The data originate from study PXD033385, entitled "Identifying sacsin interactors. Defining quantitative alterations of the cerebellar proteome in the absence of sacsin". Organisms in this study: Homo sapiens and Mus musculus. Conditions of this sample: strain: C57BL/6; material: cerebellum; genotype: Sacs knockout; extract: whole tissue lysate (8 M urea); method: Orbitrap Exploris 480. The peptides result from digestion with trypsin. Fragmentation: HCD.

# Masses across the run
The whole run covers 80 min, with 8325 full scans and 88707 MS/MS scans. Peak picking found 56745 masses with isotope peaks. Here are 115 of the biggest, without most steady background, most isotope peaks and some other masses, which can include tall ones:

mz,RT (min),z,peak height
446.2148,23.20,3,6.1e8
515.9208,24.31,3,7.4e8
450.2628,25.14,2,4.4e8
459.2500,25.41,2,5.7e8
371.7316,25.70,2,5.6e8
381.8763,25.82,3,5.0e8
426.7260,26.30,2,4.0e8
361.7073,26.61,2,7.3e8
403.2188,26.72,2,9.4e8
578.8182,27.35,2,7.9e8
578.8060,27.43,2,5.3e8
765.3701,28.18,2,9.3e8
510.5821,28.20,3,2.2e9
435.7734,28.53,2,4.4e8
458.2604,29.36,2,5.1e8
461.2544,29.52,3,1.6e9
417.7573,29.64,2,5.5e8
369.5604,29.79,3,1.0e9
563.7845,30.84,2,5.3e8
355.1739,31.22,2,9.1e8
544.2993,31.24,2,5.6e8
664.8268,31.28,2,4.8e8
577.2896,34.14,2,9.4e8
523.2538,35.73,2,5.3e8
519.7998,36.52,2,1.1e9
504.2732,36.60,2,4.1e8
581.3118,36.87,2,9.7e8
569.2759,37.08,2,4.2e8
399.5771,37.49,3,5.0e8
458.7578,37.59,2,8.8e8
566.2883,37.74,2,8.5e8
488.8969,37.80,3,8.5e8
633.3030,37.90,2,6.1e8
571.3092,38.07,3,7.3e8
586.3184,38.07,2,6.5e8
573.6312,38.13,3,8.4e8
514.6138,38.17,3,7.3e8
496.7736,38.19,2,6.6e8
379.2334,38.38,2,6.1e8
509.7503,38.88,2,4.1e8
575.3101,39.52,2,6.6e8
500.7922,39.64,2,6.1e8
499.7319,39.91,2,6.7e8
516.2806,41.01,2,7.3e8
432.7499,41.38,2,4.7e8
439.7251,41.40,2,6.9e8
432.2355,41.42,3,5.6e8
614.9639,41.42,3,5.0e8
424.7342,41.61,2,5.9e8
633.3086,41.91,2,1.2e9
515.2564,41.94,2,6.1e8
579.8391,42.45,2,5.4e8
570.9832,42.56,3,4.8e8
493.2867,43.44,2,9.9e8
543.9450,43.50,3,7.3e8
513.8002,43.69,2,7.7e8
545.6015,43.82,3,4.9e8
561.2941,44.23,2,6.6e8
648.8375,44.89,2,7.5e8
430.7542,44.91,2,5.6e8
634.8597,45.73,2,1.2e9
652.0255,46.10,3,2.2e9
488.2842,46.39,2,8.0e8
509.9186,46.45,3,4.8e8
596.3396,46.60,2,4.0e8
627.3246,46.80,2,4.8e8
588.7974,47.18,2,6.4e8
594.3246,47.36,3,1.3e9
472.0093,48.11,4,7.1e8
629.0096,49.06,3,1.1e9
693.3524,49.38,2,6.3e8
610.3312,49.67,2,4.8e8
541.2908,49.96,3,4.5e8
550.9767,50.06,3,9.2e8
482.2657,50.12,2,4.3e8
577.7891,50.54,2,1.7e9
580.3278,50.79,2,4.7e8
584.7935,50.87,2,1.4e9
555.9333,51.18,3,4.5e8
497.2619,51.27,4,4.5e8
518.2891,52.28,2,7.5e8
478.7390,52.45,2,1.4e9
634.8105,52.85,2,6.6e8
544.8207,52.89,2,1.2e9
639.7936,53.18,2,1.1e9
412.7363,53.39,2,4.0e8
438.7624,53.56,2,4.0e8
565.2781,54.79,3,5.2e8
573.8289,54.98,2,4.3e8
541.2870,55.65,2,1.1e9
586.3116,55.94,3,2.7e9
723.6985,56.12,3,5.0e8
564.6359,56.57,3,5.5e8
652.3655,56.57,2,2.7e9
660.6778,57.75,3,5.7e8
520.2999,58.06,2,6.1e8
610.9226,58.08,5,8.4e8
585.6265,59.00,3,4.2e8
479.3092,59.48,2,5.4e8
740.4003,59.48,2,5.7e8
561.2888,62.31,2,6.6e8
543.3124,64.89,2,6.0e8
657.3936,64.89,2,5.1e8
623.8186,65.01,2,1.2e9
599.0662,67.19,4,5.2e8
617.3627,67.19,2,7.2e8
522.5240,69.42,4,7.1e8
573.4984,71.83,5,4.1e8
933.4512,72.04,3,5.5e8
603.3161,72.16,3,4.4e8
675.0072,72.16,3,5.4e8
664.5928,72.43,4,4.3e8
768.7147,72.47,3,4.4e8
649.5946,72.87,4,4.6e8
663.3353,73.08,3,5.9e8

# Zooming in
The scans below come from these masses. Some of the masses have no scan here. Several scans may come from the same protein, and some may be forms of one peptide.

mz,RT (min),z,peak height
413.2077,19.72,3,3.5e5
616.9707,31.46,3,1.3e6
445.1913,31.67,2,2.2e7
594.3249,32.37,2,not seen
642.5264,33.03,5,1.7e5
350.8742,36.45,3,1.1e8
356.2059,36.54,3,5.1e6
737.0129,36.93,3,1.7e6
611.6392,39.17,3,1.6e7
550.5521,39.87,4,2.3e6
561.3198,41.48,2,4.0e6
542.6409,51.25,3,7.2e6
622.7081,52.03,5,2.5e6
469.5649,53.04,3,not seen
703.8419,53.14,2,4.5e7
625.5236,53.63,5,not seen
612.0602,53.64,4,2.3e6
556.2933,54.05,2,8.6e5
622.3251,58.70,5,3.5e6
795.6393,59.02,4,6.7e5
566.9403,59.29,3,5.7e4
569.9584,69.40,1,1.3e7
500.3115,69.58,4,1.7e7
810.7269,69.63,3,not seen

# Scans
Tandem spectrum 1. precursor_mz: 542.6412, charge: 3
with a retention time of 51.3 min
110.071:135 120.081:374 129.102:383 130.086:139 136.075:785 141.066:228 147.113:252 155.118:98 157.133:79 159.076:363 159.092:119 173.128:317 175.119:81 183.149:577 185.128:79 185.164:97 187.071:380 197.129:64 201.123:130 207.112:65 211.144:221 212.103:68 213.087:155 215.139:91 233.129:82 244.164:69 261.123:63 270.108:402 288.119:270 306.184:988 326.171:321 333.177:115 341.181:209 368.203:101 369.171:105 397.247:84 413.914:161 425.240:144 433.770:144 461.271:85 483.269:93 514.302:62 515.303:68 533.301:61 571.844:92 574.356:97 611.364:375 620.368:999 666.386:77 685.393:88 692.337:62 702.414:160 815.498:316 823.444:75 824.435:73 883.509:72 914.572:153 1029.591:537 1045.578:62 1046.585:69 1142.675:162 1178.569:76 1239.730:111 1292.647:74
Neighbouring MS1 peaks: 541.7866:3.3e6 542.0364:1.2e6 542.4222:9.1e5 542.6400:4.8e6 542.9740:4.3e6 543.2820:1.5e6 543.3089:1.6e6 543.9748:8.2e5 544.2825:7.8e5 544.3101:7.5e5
Sequence: GETVPLDVLQIKGEK, 99%
Protein: Acylglycerol kinase, mitochondrial (Agk, Q9ESW4)
Assignments: 129.10: y1-H2O | 130.09: y1-NH3 | 147.11: y1 | 159.08: a2 | 173.13: int. TV-CO | 183.15: int. PL-CO | 187.07: b2 | 197.13: int. VP | 201.12: int. TV | 211.14: int. PL | 270.11: b3-H2O | 288.12: b3 | 326.17: int. PLD | 333.18: y3 | 425.24: int. VPLD | 461.27: y4 | 515.30: y9++ | 571.84: y10++ | 574.36: y5 | 611.36: y11-H2O++ | 620.37: y11++ | 666.39: int. PLDVLQ | 685.39: y6-NH3 | 702.41: y6 | 815.50: y7 | 914.57: y8 | 1029.59: y9 | 1142.68: y10 | 1239.73: y11

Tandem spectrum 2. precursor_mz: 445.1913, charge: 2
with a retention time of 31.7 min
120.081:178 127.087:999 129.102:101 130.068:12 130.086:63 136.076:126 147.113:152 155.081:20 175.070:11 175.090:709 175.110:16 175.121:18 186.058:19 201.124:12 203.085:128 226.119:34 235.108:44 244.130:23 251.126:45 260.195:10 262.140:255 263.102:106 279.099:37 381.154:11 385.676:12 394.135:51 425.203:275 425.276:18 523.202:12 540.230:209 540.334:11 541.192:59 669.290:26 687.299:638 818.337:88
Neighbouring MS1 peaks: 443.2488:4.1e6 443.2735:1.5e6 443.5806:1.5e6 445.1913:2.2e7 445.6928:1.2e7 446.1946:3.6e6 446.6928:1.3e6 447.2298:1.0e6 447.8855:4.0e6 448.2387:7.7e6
Sequence: AMFDYDK, 99%
Protein: Disks large homolog 2 (Dlg2, Q91XM9)
Assignments: 120.08: imm. F | 129.10: y1-H2O | 130.09: y1-NH3 | 136.08: imm. Y | 147.11: y1 | 175.09: a2 | 203.09: b2 | 235.11: int. FD-CO | 244.13: y2-H2O | 262.14: y2 | 263.10: int. FD | 279.10: int. DY | 425.20: y3 | 523.20: y4-NH3 | 540.23: y4 | 541.19: int. FDYD | 669.29: y5-H2O | 687.30: y5 | 818.34: y6

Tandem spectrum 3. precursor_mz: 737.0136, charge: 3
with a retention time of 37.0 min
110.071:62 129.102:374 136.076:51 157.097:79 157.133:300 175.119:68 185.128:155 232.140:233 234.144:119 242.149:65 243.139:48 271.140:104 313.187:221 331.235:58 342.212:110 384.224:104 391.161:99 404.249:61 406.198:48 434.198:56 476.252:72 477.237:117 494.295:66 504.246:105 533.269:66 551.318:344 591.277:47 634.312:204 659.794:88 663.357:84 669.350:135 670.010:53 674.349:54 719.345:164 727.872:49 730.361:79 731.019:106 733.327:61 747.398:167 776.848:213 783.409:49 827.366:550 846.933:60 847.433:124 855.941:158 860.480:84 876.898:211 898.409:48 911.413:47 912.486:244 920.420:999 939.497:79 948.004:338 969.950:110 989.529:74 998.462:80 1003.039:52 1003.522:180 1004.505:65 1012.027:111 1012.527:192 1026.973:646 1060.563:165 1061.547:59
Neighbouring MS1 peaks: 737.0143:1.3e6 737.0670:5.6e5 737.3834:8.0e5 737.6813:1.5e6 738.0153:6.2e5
Sequence: GVGGVSVTSFPARC[+57.0215]DGEEQTR, 99%
Protein: NIF3-like protein 1 (Nif3l1, Q9EQ80)
Assignments: 129.10: a2 | 157.10: b2 | 175.12: y1 | 271.14: b4 | 313.19: int. VGGV | 533.27: y4 | 659.79: y11++ | 733.33: y12++ | 776.85: y13++ | 827.37: y14++ | 876.90: y15++ | 911.41: y16-H2O++ | 920.42: y16++ | 969.95: y17++ | 998.46: y18++ | 1026.97: y19++

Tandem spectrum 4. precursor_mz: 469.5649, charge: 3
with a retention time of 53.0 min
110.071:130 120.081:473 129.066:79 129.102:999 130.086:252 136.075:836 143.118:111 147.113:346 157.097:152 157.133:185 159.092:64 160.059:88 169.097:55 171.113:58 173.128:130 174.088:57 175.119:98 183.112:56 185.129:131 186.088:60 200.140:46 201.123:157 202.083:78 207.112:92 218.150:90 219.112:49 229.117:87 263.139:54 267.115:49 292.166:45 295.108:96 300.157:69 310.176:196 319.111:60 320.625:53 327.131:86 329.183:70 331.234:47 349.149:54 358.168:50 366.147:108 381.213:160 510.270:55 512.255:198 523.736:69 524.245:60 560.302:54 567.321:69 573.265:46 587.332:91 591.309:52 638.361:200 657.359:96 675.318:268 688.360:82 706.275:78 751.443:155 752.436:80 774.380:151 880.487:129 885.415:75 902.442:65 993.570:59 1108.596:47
Sequence: GVNSFQVYMAYK, 99%
Protein: Dihydropyrimidinase-related protein 1 (Crmp1, P97427)
Assignments: 120.08: imm. F | 129.10: a2 | 130.09: y1-NH3 | 136.08: imm. Y | 147.11: y1 | 157.10: b2 | 174.09: int. NS-CO | 202.08: int. NS | 263.14: int. VY | 267.12: int. YM-CO | 292.17: y2-H2O | 295.11: int. YM | 310.18: y2 | 349.15: int. NSF | 358.17: b4 | 366.15: int. YMA | 381.21: y3 | 512.26: y4 | 675.32: y5 | 774.38: y6 | 885.42: y7-NH3 | 902.44: y7
Further peaks fit a co-eluting peptide: LALDIEIATYRK, charge 3, m/z 469.27; its peaks: 185.13: b2 | 567.32: y4 | 638.36: y5 | 751.44: y6 | 880.49: y7 | 993.57: y8 | 1108.60: y9

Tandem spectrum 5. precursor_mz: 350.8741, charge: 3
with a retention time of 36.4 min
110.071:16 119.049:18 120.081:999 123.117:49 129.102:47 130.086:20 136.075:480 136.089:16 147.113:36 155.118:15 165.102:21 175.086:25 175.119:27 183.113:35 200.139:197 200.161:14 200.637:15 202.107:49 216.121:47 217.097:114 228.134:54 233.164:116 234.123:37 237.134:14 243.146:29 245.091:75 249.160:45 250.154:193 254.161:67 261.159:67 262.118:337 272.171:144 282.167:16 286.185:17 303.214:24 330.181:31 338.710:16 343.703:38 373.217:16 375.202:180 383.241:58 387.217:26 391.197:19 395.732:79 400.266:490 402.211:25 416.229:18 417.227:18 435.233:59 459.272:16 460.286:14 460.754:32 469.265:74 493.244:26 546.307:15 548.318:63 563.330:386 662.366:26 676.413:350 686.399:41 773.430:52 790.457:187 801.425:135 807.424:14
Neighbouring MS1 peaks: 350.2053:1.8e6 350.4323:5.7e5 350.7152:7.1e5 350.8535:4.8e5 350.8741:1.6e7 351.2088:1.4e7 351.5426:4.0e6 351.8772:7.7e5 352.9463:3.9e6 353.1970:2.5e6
Sequence: IFNLYPRK, 99%
Protein: Dihydropyrimidinase-related protein 1 (Crmp1, P97427) (or a close relative)
Assignments: 120.08: imm. F | 129.10: y1-H2O | 130.09: y1-NH3 | 136.08: imm. Y | 147.11: y1 | 200.14: int. NL-CO | 200.64: y3++ | 228.13: int. NL | 233.16: a2 | 234.12: int. FN-CO | 243.15: b2-H2O | 254.16: int. PR | 261.16: b2 | 262.12: int. FN | 282.17: y4++ | 286.19: y2-NH3 | 303.21: y2 | 338.71: y5++ | 375.20: b3 | 383.24: y3-NH3 | 387.22: y6-NH3++ | 391.20: int. NLY | 395.73: y6++ | 400.27: y3 | 417.23: int. YPR | 460.75: y7-NH3++ | 469.27: y7++ | 546.31: y4-NH3 | 563.33: y4 | 676.41: y5 | 773.43: y6-NH3 | 790.46: y6

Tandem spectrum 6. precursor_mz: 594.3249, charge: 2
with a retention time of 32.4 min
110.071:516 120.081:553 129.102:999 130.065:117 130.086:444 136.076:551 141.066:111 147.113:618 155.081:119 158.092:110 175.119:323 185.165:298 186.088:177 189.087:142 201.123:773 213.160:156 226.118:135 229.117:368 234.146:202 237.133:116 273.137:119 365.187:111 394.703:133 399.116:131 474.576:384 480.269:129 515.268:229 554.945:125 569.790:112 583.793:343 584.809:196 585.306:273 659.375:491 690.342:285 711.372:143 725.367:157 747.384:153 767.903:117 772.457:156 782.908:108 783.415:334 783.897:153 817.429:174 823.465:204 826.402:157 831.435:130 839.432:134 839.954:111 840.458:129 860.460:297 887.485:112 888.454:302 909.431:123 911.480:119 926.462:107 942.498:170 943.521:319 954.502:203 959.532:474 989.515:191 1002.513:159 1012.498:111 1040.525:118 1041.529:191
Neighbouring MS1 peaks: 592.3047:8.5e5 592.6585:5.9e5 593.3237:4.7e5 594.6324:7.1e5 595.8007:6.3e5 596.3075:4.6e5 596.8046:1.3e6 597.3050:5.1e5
Sequence: DIVLRPEMSK, 99%
Protein: Bifunctional epoxide hydrolase 2 (Ephx2, P34914)
Assignments: 129.10: y1-H2O | 130.09: y1-NH3 | 147.11: y1 | 201.12: a2 | 229.12: b2 | 234.15: y2 | 365.19: y3 | 480.27: y8++ | 747.38: y6 | 823.47: b7 | 860.46: y7 | 942.50: y8-NH3 | 954.50: b8 | 959.53: y8 | 1041.53: b9

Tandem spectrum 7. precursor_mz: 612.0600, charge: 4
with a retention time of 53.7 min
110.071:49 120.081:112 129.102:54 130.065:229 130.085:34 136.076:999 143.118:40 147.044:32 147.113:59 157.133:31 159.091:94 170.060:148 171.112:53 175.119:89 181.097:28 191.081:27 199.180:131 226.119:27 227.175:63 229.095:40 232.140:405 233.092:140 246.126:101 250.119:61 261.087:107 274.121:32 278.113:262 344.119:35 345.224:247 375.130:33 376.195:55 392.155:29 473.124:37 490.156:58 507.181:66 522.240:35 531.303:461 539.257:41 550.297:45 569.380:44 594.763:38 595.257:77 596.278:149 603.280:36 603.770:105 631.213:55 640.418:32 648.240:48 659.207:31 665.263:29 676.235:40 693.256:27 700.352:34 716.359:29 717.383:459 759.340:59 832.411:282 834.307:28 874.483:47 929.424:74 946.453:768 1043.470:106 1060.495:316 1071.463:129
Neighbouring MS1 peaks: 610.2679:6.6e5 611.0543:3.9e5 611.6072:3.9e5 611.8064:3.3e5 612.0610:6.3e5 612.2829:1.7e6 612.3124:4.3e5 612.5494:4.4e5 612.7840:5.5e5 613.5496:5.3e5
Sequence: VAVYSPHTAYDAAPQGVNSWLAK, 60%; or other, 40%
Protein: NIF3-like protein 1 (Nif3l1, Q9EQ80), if the peptide is right
Assignments: 110.07: imm. H | 129.10: y1-H2O | 130.09: y1-NH3 | 136.08: imm. Y | 143.12: a2 | 147.11: y1 | 159.09: imm. W | 171.11: b2 | 550.30: y10++ | 874.48: y8
Further peaks fit a co-eluting peptide: YNNDWWIGR, charge 2, m/z 612.28; its peaks: 175.12: y1 | 232.14: y2 | 278.11: b2 | 345.22: y3 | 392.16: b3 | 507.18: b4 | 531.30: y4 | 717.38: y5 | 832.41: y6 | 946.45: y7 | 1060.50: y8

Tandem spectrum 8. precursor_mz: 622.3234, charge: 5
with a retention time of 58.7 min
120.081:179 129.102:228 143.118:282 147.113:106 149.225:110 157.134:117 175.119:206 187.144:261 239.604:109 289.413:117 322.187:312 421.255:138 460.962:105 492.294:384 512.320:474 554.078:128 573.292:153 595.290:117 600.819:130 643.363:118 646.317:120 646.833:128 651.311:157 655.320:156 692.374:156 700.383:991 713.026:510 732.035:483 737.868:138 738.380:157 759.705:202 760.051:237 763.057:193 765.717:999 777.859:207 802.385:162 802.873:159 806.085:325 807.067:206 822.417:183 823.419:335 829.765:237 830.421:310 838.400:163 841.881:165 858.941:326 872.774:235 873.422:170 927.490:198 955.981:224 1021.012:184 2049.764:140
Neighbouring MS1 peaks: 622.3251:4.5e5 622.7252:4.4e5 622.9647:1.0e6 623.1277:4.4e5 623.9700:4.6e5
Sequence: RILEMGITGPEGHALSRPEELEAEAVFR, 99%
Protein: Dihydropyrimidinase-related protein 1 (Crmp1, P97427)
Assignments: 120.08: imm. F | 175.12: y1 | 322.19: y2 | 421.26: y3 | 492.29: y4 | 512.32: b4 | 643.36: b5 | 692.37: y6 | 700.38: b6 | 713.03: y19+++ | 732.04: y20+++ | 763.06: b21+++ | 765.72: y21+++ | 806.09: b22+++ | 822.42: y23+++ | 823.42: y14++ | 829.77: b23+++ | 858.94: y15++ | 872.77: b24+++ | 927.49: y16++ | 955.98: y17++

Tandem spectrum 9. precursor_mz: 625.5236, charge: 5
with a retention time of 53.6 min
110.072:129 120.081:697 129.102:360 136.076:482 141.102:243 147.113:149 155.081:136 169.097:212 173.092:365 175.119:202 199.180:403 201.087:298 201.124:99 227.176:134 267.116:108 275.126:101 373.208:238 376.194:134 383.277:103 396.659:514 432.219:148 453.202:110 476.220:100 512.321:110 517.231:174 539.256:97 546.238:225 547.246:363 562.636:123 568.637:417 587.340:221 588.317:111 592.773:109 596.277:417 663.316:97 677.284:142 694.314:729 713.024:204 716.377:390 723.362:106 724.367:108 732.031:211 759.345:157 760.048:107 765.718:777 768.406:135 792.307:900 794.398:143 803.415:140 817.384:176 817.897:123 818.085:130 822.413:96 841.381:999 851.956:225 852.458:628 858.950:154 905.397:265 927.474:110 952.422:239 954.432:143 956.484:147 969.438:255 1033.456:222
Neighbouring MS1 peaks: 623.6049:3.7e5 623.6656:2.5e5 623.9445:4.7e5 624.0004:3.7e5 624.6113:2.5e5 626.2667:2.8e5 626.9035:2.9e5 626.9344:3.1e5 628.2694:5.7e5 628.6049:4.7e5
Relative to scan 8, the neutral mass is about 16.00 Da heavier. The peaks in common include scan 8's b4, y1, y15++, y16++, y19+++, y20+++, y21+++ and y23+++. Shifted by that mass, divided by the ion's charge: scan 8's b6 to 716.38, b21+++ to 768.41.
Sequence: RILEM[+15.9949]GITGPEGHALSRPEELEAEAVFR, 90%
Protein: Dihydropyrimidinase-related protein 1 (Crmp1, P97427)
Assignments: 110.07: imm. H | 120.08: imm. F | 175.12: y1 | 383.28: b3 | 512.32: b4 | 713.02: y19+++ | 716.38: b6 | 723.36: y12++ | 732.03: y20+++ | 765.72: y21+++ | 768.41: b21+++ | 803.42: y22+++ | 822.41: y23+++ | 858.95: y15++ | 927.47: y16++

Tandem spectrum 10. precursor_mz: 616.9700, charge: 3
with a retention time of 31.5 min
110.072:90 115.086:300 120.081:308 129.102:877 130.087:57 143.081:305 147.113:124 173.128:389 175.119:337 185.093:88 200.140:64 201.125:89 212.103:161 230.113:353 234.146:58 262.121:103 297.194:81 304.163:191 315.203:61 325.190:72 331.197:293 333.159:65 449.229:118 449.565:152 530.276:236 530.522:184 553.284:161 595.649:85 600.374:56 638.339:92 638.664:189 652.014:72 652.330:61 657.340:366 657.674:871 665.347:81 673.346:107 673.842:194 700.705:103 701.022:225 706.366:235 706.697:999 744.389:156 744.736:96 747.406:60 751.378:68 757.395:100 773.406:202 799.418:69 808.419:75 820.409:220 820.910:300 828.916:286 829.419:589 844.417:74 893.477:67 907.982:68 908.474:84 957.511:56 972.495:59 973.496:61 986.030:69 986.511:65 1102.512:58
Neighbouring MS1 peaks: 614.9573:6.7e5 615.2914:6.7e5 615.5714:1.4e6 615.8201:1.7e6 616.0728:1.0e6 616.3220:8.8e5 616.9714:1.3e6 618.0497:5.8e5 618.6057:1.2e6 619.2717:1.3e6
Sequence: RVTLDGDSEEM[+15.9949]GVIPSK, 90%
Protein: Disks large homolog 2 (Dlg2, Q91XM9)
Assignments: 120.08: b2-NH3++ | 129.10: y1-H2O | 130.09: y1-NH3 | 147.11: y1 | 234.15: y2 | 331.20: y3 | 600.37: y6 | 747.41: y7 | 757.40: b7 | 844.42: b8 | 1102.51: b10

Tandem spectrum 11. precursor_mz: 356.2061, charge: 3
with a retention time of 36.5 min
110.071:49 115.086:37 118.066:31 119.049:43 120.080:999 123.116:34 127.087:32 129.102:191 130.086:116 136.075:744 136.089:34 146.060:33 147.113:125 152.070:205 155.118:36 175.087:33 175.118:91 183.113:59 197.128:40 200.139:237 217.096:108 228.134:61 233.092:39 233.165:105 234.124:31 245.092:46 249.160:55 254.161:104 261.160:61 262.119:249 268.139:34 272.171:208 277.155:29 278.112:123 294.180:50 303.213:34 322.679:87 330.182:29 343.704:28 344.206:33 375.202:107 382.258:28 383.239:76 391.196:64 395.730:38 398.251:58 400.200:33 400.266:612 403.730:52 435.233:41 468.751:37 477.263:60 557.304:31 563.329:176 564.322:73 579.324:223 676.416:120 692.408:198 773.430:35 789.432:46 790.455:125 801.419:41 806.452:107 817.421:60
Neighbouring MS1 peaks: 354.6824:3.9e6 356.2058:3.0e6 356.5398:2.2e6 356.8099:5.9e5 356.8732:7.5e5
Sequence: no peptide assigned

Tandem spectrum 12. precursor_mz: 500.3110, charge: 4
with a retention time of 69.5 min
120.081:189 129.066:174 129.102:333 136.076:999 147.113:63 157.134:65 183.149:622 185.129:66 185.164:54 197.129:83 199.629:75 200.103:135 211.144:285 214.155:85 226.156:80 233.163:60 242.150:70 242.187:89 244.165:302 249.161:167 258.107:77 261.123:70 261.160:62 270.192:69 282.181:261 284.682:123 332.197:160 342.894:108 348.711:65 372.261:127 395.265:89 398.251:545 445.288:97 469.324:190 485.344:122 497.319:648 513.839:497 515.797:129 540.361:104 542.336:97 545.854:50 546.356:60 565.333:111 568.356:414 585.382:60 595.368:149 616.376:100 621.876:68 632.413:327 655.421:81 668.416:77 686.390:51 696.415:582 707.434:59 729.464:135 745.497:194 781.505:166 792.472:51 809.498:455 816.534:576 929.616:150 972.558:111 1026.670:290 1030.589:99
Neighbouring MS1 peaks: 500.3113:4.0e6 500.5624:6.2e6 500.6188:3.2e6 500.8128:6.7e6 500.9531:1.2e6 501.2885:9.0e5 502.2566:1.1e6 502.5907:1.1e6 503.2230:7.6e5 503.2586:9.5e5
Sequence: RLQVAQLYPIAIFIKPK, 99%
Protein: Disks large homolog 2 (Dlg2, Q91XM9)
Assignments: 120.08: imm. F | 129.10: y1-H2O | 136.08: imm. Y | 147.11: y1 | 157.13: int. IA-CO | 183.15: int. PI-CO | 185.13: int. IA | 199.63: b3++ | 200.10: int. AQ | 211.14: int. PI | 214.16: int. LQ-CO | 226.16: y2-H2O | 233.16: int. IF-CO | 242.15: int. LQ | 242.19: int. IK | 244.17: y2 | 249.16: b4++ | 261.12: int. YP | 261.16: int. IF | 270.19: b2 | 282.18: int. PIA | 284.68: b5++ | 332.20: int. AIF | 342.89: y9+++ | 348.71: b6++ | 372.26: y3 | 395.27: int. PIAI | 398.25: b3 | 469.32: a4 | 485.34: y4 | 497.32: b4 | 513.84: y9++ | 540.36: a5 | 542.34: int. PIAIF | 568.36: b5 | 595.37: y10++ | 632.41: y5 | 655.42: int. PIAIFI | 668.42: a6 | 696.42: b6 | 707.43: y12-NH3++ | 745.50: y6 | 781.51: a7 | 792.47: b7-NH3 | 809.50: b7 | 816.53: y7 | 929.62: y8 | 972.56: b8 | 1026.67: y9

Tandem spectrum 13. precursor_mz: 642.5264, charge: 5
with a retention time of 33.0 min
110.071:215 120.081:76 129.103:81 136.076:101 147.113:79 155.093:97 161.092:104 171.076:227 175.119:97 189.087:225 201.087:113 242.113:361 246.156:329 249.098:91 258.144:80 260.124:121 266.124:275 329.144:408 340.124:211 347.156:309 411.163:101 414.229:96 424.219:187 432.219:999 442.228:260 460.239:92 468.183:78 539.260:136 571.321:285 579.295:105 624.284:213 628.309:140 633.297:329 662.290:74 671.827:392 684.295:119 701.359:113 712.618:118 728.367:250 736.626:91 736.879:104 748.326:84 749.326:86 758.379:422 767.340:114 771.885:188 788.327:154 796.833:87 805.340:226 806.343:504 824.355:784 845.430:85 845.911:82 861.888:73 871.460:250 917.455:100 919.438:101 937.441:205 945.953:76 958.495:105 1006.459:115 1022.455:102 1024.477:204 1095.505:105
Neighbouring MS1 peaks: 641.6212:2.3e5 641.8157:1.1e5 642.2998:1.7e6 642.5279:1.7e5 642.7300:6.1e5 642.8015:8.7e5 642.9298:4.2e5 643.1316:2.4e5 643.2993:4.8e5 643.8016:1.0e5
Sequence: HQPPPIRNLHQSNFSLSGAQIDDNNPRR, 90%
Protein: Dihydropyrimidinase-related protein 1 (Crmp1, P97427)
Assignments: 110.07: imm. H | 120.08: imm. F | 175.12: y1 | 249.10: b2-NH3 | 258.14: int. LSG | 266.12: b2 | 628.31: y11++ | 671.83: y12++ | 728.37: y13++ | 771.89: y14++ | 937.44: y17-NH3++ | 945.95: y17++

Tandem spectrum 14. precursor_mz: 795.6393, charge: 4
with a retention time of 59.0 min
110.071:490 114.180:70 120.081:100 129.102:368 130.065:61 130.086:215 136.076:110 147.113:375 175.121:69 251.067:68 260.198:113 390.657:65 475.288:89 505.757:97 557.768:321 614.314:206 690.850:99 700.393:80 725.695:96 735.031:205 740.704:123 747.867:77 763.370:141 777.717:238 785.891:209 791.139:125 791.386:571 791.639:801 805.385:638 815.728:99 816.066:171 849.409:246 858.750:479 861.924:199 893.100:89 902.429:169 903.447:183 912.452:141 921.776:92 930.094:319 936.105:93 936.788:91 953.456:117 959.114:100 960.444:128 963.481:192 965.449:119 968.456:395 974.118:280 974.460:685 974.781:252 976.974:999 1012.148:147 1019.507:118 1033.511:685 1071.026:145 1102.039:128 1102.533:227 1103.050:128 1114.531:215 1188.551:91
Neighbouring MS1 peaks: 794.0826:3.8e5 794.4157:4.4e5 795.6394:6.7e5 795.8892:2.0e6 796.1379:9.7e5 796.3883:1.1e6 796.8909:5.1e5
Sequence: YRYERLEEQLNDLTELHQNEMTNLK, 99%
Protein: Transmembrane and coiled-coil domains protein 2 (Tmcc2, Q80W04)
Assignments: 110.07: imm. H | 129.10: y1-H2O | 130.09: y1-NH3 | 136.08: imm. Y | 147.11: y1 | 260.20: y2 | 475.29: y4 | 505.76: b7++ | 557.77: y9++ | 614.31: y10++ | 690.85: b10++ | 735.03: b17+++ | 747.87: b11++ | 777.72: b18+++ | 785.89: y13++ | 791.14: precursor-H2O++++ | 791.39: precursor-NH3++++ | 791.64: precursor-NH3++++ iso1 | 805.39: b12++ | 815.73: b19+++ | 816.07: b19+++ iso1 | 849.41: y7 | 858.75: b20+++ | 861.92: b13++ | 902.43: b21+++ | 903.45: b14-H2O++ | 912.45: b14++ | 936.11: b22+++ | 960.44: y8-NH3 | 968.46: b15-NH3++ | 974.12: b23+++ | 974.46: b23+++ iso1 | 976.97: b15++ | 1033.51: b16++ | 1102.04: b17++ | 1102.53: b17++ iso1 | 1114.53: y9

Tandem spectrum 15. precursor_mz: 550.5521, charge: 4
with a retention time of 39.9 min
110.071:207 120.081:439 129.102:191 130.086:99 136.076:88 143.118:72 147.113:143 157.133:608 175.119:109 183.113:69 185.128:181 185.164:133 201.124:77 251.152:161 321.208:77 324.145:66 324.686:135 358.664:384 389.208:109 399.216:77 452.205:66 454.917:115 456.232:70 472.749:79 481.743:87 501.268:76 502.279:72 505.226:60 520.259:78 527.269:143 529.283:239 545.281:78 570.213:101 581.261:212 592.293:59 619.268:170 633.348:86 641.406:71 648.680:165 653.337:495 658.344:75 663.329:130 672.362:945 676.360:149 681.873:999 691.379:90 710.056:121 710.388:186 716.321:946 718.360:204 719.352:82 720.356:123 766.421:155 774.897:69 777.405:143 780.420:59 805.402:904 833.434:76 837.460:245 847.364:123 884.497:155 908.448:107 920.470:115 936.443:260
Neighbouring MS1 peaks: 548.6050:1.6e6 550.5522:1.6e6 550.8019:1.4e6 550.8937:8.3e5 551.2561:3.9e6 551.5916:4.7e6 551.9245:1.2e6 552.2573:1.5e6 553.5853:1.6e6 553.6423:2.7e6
Sequence: ALAVNPRDPPRWSVLAGHSR, 99%
Protein: Talin-1 (Tln1, P26039)
Assignments: 110.07: imm. H | 157.13: a2 | 175.12: y1 | 185.13: b2 | 454.92: y12+++ | 456.23: y4 | 527.27: y5 | 633.35: y11++ | 648.68: y17+++ | 672.36: y18+++ | 681.87: y12++ | 710.06: y19+++ | 710.39: y19+++ iso1 | 780.42: b14++ | 837.46: b8

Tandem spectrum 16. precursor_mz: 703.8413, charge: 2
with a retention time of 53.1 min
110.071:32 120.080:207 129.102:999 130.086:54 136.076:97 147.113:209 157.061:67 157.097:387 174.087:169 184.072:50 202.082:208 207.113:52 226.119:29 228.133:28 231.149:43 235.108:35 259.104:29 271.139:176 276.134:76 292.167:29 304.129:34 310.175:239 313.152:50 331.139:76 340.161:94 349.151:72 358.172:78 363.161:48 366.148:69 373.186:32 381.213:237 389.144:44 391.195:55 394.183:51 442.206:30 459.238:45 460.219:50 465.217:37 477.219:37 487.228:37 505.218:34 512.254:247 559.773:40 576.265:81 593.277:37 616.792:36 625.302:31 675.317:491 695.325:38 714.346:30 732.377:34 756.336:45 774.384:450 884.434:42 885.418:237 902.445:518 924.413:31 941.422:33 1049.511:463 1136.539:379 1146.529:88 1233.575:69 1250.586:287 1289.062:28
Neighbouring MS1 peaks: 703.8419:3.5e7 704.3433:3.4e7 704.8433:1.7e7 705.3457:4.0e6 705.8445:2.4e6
The same neutral mass as scan 4, in a different charge state and at about the same time. The peaks in common include that scan's b4, y1, y2, y3, y4, y5, y6 and y7.
Sequence: GVNSFQVYMAYK, 99%
Protein: Dihydropyrimidinase-related protein 1 (Crmp1, P97427)
Assignments: 120.08: imm. F | 129.10: a2 | 130.09: y1-NH3 | 136.08: imm. Y | 147.11: y1 | 157.10: b2 | 174.09: int. NS-CO | 184.07: int. NS-H2O | 202.08: int. NS | 207.11: int. SF-CO | 228.13: int. QV | 235.11: int. SF | 271.14: b3 | 276.13: int. FQ | 292.17: y2-H2O | 310.18: y2 | 331.14: int. NSF-H2O | 340.16: b4-H2O | 349.15: int. NSF | 358.17: b4 | 366.15: int. YMA | 381.21: y3 | 391.20: int. QVY | 465.22: int. VYMA | 487.23: b5-H2O | 512.25: y4 | 559.77: y9-H2O++ | 616.79: y10-H2O++ | 675.32: y5 | 695.33: precursor-NH3++ | 774.38: y6 | 885.42: y7-NH3 | 902.45: y7 | 1049.51: y8 | 1136.54: y9 | 1250.59: y10

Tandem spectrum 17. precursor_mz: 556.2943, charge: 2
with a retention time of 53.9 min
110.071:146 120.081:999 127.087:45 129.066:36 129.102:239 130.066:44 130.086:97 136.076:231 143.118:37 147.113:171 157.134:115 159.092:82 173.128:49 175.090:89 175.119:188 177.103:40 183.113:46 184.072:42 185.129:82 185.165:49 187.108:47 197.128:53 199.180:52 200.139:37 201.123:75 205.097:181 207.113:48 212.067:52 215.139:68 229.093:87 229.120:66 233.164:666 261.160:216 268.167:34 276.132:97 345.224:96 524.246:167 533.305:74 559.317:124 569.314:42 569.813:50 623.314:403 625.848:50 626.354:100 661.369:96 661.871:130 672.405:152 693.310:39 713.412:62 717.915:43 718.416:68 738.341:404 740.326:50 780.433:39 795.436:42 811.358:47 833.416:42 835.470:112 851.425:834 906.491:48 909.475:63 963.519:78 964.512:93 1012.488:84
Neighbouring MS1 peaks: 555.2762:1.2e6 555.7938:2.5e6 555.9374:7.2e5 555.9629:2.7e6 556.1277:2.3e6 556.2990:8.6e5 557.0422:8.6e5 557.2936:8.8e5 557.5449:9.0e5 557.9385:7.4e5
Sequence: FIIDVGYER, 90%
Protein: Actin-related protein 3B (Actr3b, Q641P0)
Assignments: 120.08: imm. F | 136.08: imm. Y | 175.12: y1 | 201.12: int. ID-CO | 229.12: int. ID | 233.16: a2 | 261.16: b2 | 524.25: y4 | 623.31: y5 | 738.34: y6 | 833.42: y7-H2O | 851.43: y7 | 964.51: y8

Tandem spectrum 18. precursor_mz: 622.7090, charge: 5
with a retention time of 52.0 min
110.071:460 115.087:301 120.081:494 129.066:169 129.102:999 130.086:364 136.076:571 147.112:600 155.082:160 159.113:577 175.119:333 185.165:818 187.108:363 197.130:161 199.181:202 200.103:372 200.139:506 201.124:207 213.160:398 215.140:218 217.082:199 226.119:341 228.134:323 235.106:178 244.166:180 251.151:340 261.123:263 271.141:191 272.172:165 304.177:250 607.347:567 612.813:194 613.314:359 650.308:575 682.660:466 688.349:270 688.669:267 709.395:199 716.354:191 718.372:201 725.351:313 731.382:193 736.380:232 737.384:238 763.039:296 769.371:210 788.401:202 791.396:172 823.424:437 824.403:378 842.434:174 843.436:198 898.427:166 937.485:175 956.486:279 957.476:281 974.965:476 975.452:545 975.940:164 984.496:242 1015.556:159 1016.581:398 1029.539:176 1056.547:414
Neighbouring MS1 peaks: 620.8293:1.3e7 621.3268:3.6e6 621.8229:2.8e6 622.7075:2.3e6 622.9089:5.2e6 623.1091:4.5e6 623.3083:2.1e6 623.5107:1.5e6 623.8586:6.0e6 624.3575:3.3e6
Sequence: HLANATTDLMKLDHEEEPQLSEPYLSK, 90%
Protein: Ganglioside-induced differentiation-associated protein 1-like 1 (Gdap1l1, Q8VE33)
Assignments: 110.07: imm. H | 129.10: y1-H2O | 130.09: y1-NH3 | 136.08: imm. Y | 147.11: y1 | 251.15: b2 | 304.18: y5++ | 607.35: y5 | 650.31: b17+++ | 682.66: b18+++ | 718.37: y6-H2O | 725.35: b19+++ | 736.38: y6 | 763.04: b20+++ | 823.42: y7 | 824.40: b8 | 937.49: b9 | 957.48: y16++ | 974.97: b17++

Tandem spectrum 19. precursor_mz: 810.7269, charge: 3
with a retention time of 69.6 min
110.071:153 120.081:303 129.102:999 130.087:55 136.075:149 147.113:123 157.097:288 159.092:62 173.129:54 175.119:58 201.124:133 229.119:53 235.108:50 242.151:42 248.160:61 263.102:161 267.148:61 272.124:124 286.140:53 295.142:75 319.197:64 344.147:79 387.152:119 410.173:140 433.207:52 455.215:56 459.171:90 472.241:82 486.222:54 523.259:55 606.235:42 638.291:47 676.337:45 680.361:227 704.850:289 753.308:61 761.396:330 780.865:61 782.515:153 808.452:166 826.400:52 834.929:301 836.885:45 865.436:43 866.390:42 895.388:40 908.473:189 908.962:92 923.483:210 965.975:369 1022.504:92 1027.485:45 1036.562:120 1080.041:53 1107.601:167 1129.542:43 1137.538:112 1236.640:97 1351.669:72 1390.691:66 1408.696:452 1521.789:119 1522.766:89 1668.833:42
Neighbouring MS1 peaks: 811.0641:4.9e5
Sequence: GVDDLDFFIGDEAIDKPTYATK, 99%
Protein: Actin-related protein 3B (Actr3b, Q641P0)
Assignments: 120.08: imm. F | 129.10: a2 | 130.09: y1-NH3 | 136.08: imm. Y | 147.11: y1 | 157.10: b2 | 201.12: int. DL-CO | 229.12: int. DL | 235.11: int. YA | 248.16: y2 | 263.10: int. DF | 267.15: int. FF-CO | 272.12: b3 | 286.14: int. IGD | 295.14: int. FF | 319.20: y3 | 344.15: int. DDL | 387.15: b4 | 410.17: int. DFF | 433.21: int. FIGD | 459.17: int. DDLD | 523.26: int. LDFF | 676.34: y12++ | 680.36: y6 | 704.85: y13++ | 761.40: y14++ | 808.45: y7 | 826.40: y15-NH3++ | 834.93: y15++ | 908.47: y16++ | 923.48: y8 | 965.98: y17++ | 1022.50: y18++ | 1036.56: y9 | 1080.04: y19++ | 1107.60: y10 | 1137.54: y20++ | 1236.64: y11 | 1351.67: y12 | 1390.69: y13-H2O | 1408.70: y13 | 1521.79: y14 | 1668.83: y15

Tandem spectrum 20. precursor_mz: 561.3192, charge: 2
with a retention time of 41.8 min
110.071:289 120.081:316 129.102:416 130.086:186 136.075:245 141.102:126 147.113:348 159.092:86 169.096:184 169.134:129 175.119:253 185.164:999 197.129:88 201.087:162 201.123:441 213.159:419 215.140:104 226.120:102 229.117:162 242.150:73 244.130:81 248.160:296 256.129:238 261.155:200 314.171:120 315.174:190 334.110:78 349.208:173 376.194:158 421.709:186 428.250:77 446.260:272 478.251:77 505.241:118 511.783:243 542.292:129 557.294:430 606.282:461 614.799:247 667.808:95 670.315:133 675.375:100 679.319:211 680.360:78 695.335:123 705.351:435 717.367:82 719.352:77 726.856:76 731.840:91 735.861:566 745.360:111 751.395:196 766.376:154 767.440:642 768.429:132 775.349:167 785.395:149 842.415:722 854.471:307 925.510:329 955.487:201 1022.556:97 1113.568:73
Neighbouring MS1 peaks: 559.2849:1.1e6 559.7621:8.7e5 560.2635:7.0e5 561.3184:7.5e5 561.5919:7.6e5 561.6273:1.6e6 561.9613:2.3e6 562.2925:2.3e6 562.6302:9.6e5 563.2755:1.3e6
Sequence: VPASPLPGLDR, 99%
Protein: Serine/threonine-protein kinase MARK2 (Mark2, Q05512)
Assignments: 169.13: a2 | 175.12: y1 | 197.13: b2 | 511.78: y10++ | 557.29: y5 | 767.44: y7 | 854.47: y8 | 925.51: y9 | 1022.56: y10

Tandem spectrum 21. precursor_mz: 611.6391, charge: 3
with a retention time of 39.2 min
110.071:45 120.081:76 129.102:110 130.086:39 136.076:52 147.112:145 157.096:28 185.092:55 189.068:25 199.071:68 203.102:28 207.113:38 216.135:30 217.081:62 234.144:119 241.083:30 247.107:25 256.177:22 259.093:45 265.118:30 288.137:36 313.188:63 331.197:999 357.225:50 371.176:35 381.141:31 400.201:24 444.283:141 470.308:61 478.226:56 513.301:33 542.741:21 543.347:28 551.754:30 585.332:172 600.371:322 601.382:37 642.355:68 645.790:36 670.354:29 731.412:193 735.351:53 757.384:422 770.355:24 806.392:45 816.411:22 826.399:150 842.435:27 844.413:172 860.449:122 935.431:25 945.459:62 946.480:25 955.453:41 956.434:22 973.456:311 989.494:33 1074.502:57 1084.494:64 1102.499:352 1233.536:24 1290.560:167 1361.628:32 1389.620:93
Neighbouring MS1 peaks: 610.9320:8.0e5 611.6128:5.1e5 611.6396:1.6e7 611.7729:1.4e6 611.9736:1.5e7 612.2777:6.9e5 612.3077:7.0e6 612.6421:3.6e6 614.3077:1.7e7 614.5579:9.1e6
Compared with scan 10, the neutral mass is about 15.99 Da lighter. Recurring here: scan 10's b7, b8, b10, y1, y2, y3 and y6. Shifted by that mass: scan 10's y7 to 731.41.
Sequence: RVTLDGDSEEMGVIPSK, 99%
Protein: Disks large homolog 2 (Dlg2, Q91XM9)
Assignments: 120.08: b2-NH3++ | 129.10: y1-H2O | 130.09: y1-NH3 | 147.11: y1 | 157.10: y3-H2O++ | 185.09: int. PS | 189.07: int. MG | 199.07: int. SE-H2O | 216.14: y2-H2O | 217.08: int. SE | 234.14: y2 | 241.08: int. EE-H2O | 256.18: b2 | 259.09: int. EE | 288.14: int. MGV | 313.19: y3-H2O | 331.20: y3 | 357.23: b3 | 444.28: y4 | 470.31: b4 | 478.23: b9-H2O++ | 542.74: b10-H2O++ | 543.35: y5 | 551.75: b10++ | 585.33: b5 | 600.37: y6 | 642.36: b6 | 645.79: b12++ | 731.41: y7 | 757.38: b7 | 826.40: b8-H2O | 842.44: y8-H2O | 844.41: b8 | 860.45: y8 | 945.46: a9 | 955.45: b9-H2O | 956.43: b9-NH3 | 973.46: b9 | 989.49: y9 | 1074.50: a10 | 1084.49: b10-H2O | 1102.50: b10 | 1233.54: b11 | 1290.56: b12 | 1361.63: a13 | 1389.62: b13

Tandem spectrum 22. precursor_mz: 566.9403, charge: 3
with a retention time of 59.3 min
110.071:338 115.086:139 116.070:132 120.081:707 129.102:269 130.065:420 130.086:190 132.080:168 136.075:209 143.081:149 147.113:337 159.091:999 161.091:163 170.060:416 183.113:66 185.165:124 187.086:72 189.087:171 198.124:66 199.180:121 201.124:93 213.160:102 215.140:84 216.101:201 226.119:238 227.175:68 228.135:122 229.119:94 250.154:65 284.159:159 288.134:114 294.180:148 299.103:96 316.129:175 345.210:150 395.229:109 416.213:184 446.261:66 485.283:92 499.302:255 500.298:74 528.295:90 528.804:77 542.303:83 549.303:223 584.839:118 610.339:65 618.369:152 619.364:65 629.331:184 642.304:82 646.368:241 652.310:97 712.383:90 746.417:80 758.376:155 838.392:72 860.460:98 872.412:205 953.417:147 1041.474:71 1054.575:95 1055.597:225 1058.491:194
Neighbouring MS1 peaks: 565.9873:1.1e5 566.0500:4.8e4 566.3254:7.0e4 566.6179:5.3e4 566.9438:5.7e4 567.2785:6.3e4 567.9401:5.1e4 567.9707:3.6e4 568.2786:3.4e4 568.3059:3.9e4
Sequence: STLNPQWNESFTFK, 99%
Protein: Protein kinase C alpha type (PRKCA, P17252, Homo sapiens)
Assignments: 120.08: imm. F | 129.10: y1-H2O | 130.09: y1-NH3 | 147.11: y1 | 159.09: imm. W | 161.09: a2 | 189.09: b2 | 284.16: b3-H2O | 294.18: y2 | 395.23: y3 | 416.21: b4 | 542.30: y4 | 629.33: y5 | 642.30: y10++ | 758.38: y6 | 872.41: y7 | 1041.47: y8-NH3 | 1058.49: y8

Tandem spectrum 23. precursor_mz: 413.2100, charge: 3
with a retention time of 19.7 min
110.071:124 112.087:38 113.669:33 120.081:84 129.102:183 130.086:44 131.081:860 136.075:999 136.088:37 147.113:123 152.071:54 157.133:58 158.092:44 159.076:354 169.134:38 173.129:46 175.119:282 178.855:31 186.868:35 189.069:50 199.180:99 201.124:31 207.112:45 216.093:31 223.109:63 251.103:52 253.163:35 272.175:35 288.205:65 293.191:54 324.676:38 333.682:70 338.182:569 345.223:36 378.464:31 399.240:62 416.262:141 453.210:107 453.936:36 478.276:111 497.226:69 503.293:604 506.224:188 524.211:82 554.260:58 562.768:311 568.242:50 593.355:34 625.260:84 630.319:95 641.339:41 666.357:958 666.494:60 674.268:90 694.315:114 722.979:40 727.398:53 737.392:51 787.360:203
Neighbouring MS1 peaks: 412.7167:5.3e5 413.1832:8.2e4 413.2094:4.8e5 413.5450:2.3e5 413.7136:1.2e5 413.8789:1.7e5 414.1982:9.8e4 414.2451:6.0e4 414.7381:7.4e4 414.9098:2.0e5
Sequence: LIRETGDDYR, 99%
Protein: m7GpppX diphosphatase (Dcps, Q9DAR7)
Assignments: 112.09: imm. R-NH3 | 136.08: imm. Y | 158.09: y1-NH3 | 175.12: y1 | 199.18: a2 | 338.18: y2 | 453.21: y3 | 497.23: y8-H2O++ | 506.22: y8++ | 554.26: y9-NH3++ | 562.77: y9++ | 568.24: y4 | 625.26: y5

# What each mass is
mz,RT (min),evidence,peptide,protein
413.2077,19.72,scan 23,LIRETGDDYR,Dcps
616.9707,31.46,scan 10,RVTLDGDSEEM[+15.9949]GVIPSK,Dlg2
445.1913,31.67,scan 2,AMFDYDK,Dlg2
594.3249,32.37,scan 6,DIVLRPEMSK,Ephx2
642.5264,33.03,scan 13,HQPPPIRNLHQSNFSLSGAQIDDNNPRR,Crmp1
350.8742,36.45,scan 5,IFNLYPRK,Crmp1 (or a close relative)
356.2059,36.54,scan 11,unknown,-
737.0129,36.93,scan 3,GVGGVSVTSFPARC[+57.0215]DGEEQTR,Nif3l1
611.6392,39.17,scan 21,RVTLDGDSEEMGVIPSK,Dlg2
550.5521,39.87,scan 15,ALAVNPRDPPRWSVLAGHSR,Tln1
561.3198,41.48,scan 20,VPASPLPGLDR,Mark2
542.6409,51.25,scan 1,GETVPLDVLQIKGEK,Agk
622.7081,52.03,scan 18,HLANATTDLMKLDHEEEPQLSEPYLSK,Gdap1l1
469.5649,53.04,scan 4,GVNSFQVYMAYK,Crmp1
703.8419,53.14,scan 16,GVNSFQVYMAYK,Crmp1
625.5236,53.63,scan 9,RILEM[+15.9949]GITGPEGHALSRPEELEAEAVFR,Crmp1
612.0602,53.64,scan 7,VAVYSPHTAYDAAPQGVNSWLAK (uncertain),"Nif3l1, if the peptide is right"
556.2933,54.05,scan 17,FIIDVGYER,Actr3b
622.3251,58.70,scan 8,RILEMGITGPEGHALSRPEELEAEAVFR,Crmp1
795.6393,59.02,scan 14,YRYERLEEQLNDLTELHQNEMTNLK,Tmcc2
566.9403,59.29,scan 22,STLNPQWNESFTFK,PRKCA
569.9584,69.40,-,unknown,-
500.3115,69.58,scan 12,RLQVAQLYPIAIFIKPK,Dlg2
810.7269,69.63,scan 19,GVDDLDFFIGDEAIDKPTYATK,Actr3b

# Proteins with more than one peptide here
- Scans 2, 10, 12 and 21: 3 peptides of Disks large homolog 2 (Dlg2, Q91XM9). These scans cover residues 543-549, 583-599 and 765-781 of its 852 residues.
- Scans 4, 5, 8, 9, 13 and 16: 4 peptides of Dihydropyrimidinase-related protein 1 (Crmp1, P97427). These scans cover residues 160-171, 211-238, 391-398 and 526-553 of its 572 residues. 1 of the peptides could also come from a close relative.
- Scans 17 and 19: 2 peptides of Actin-related protein 3B (Actr3b, Q641P0). These scans cover residues 54-75 and 267-275 of its 418 residues.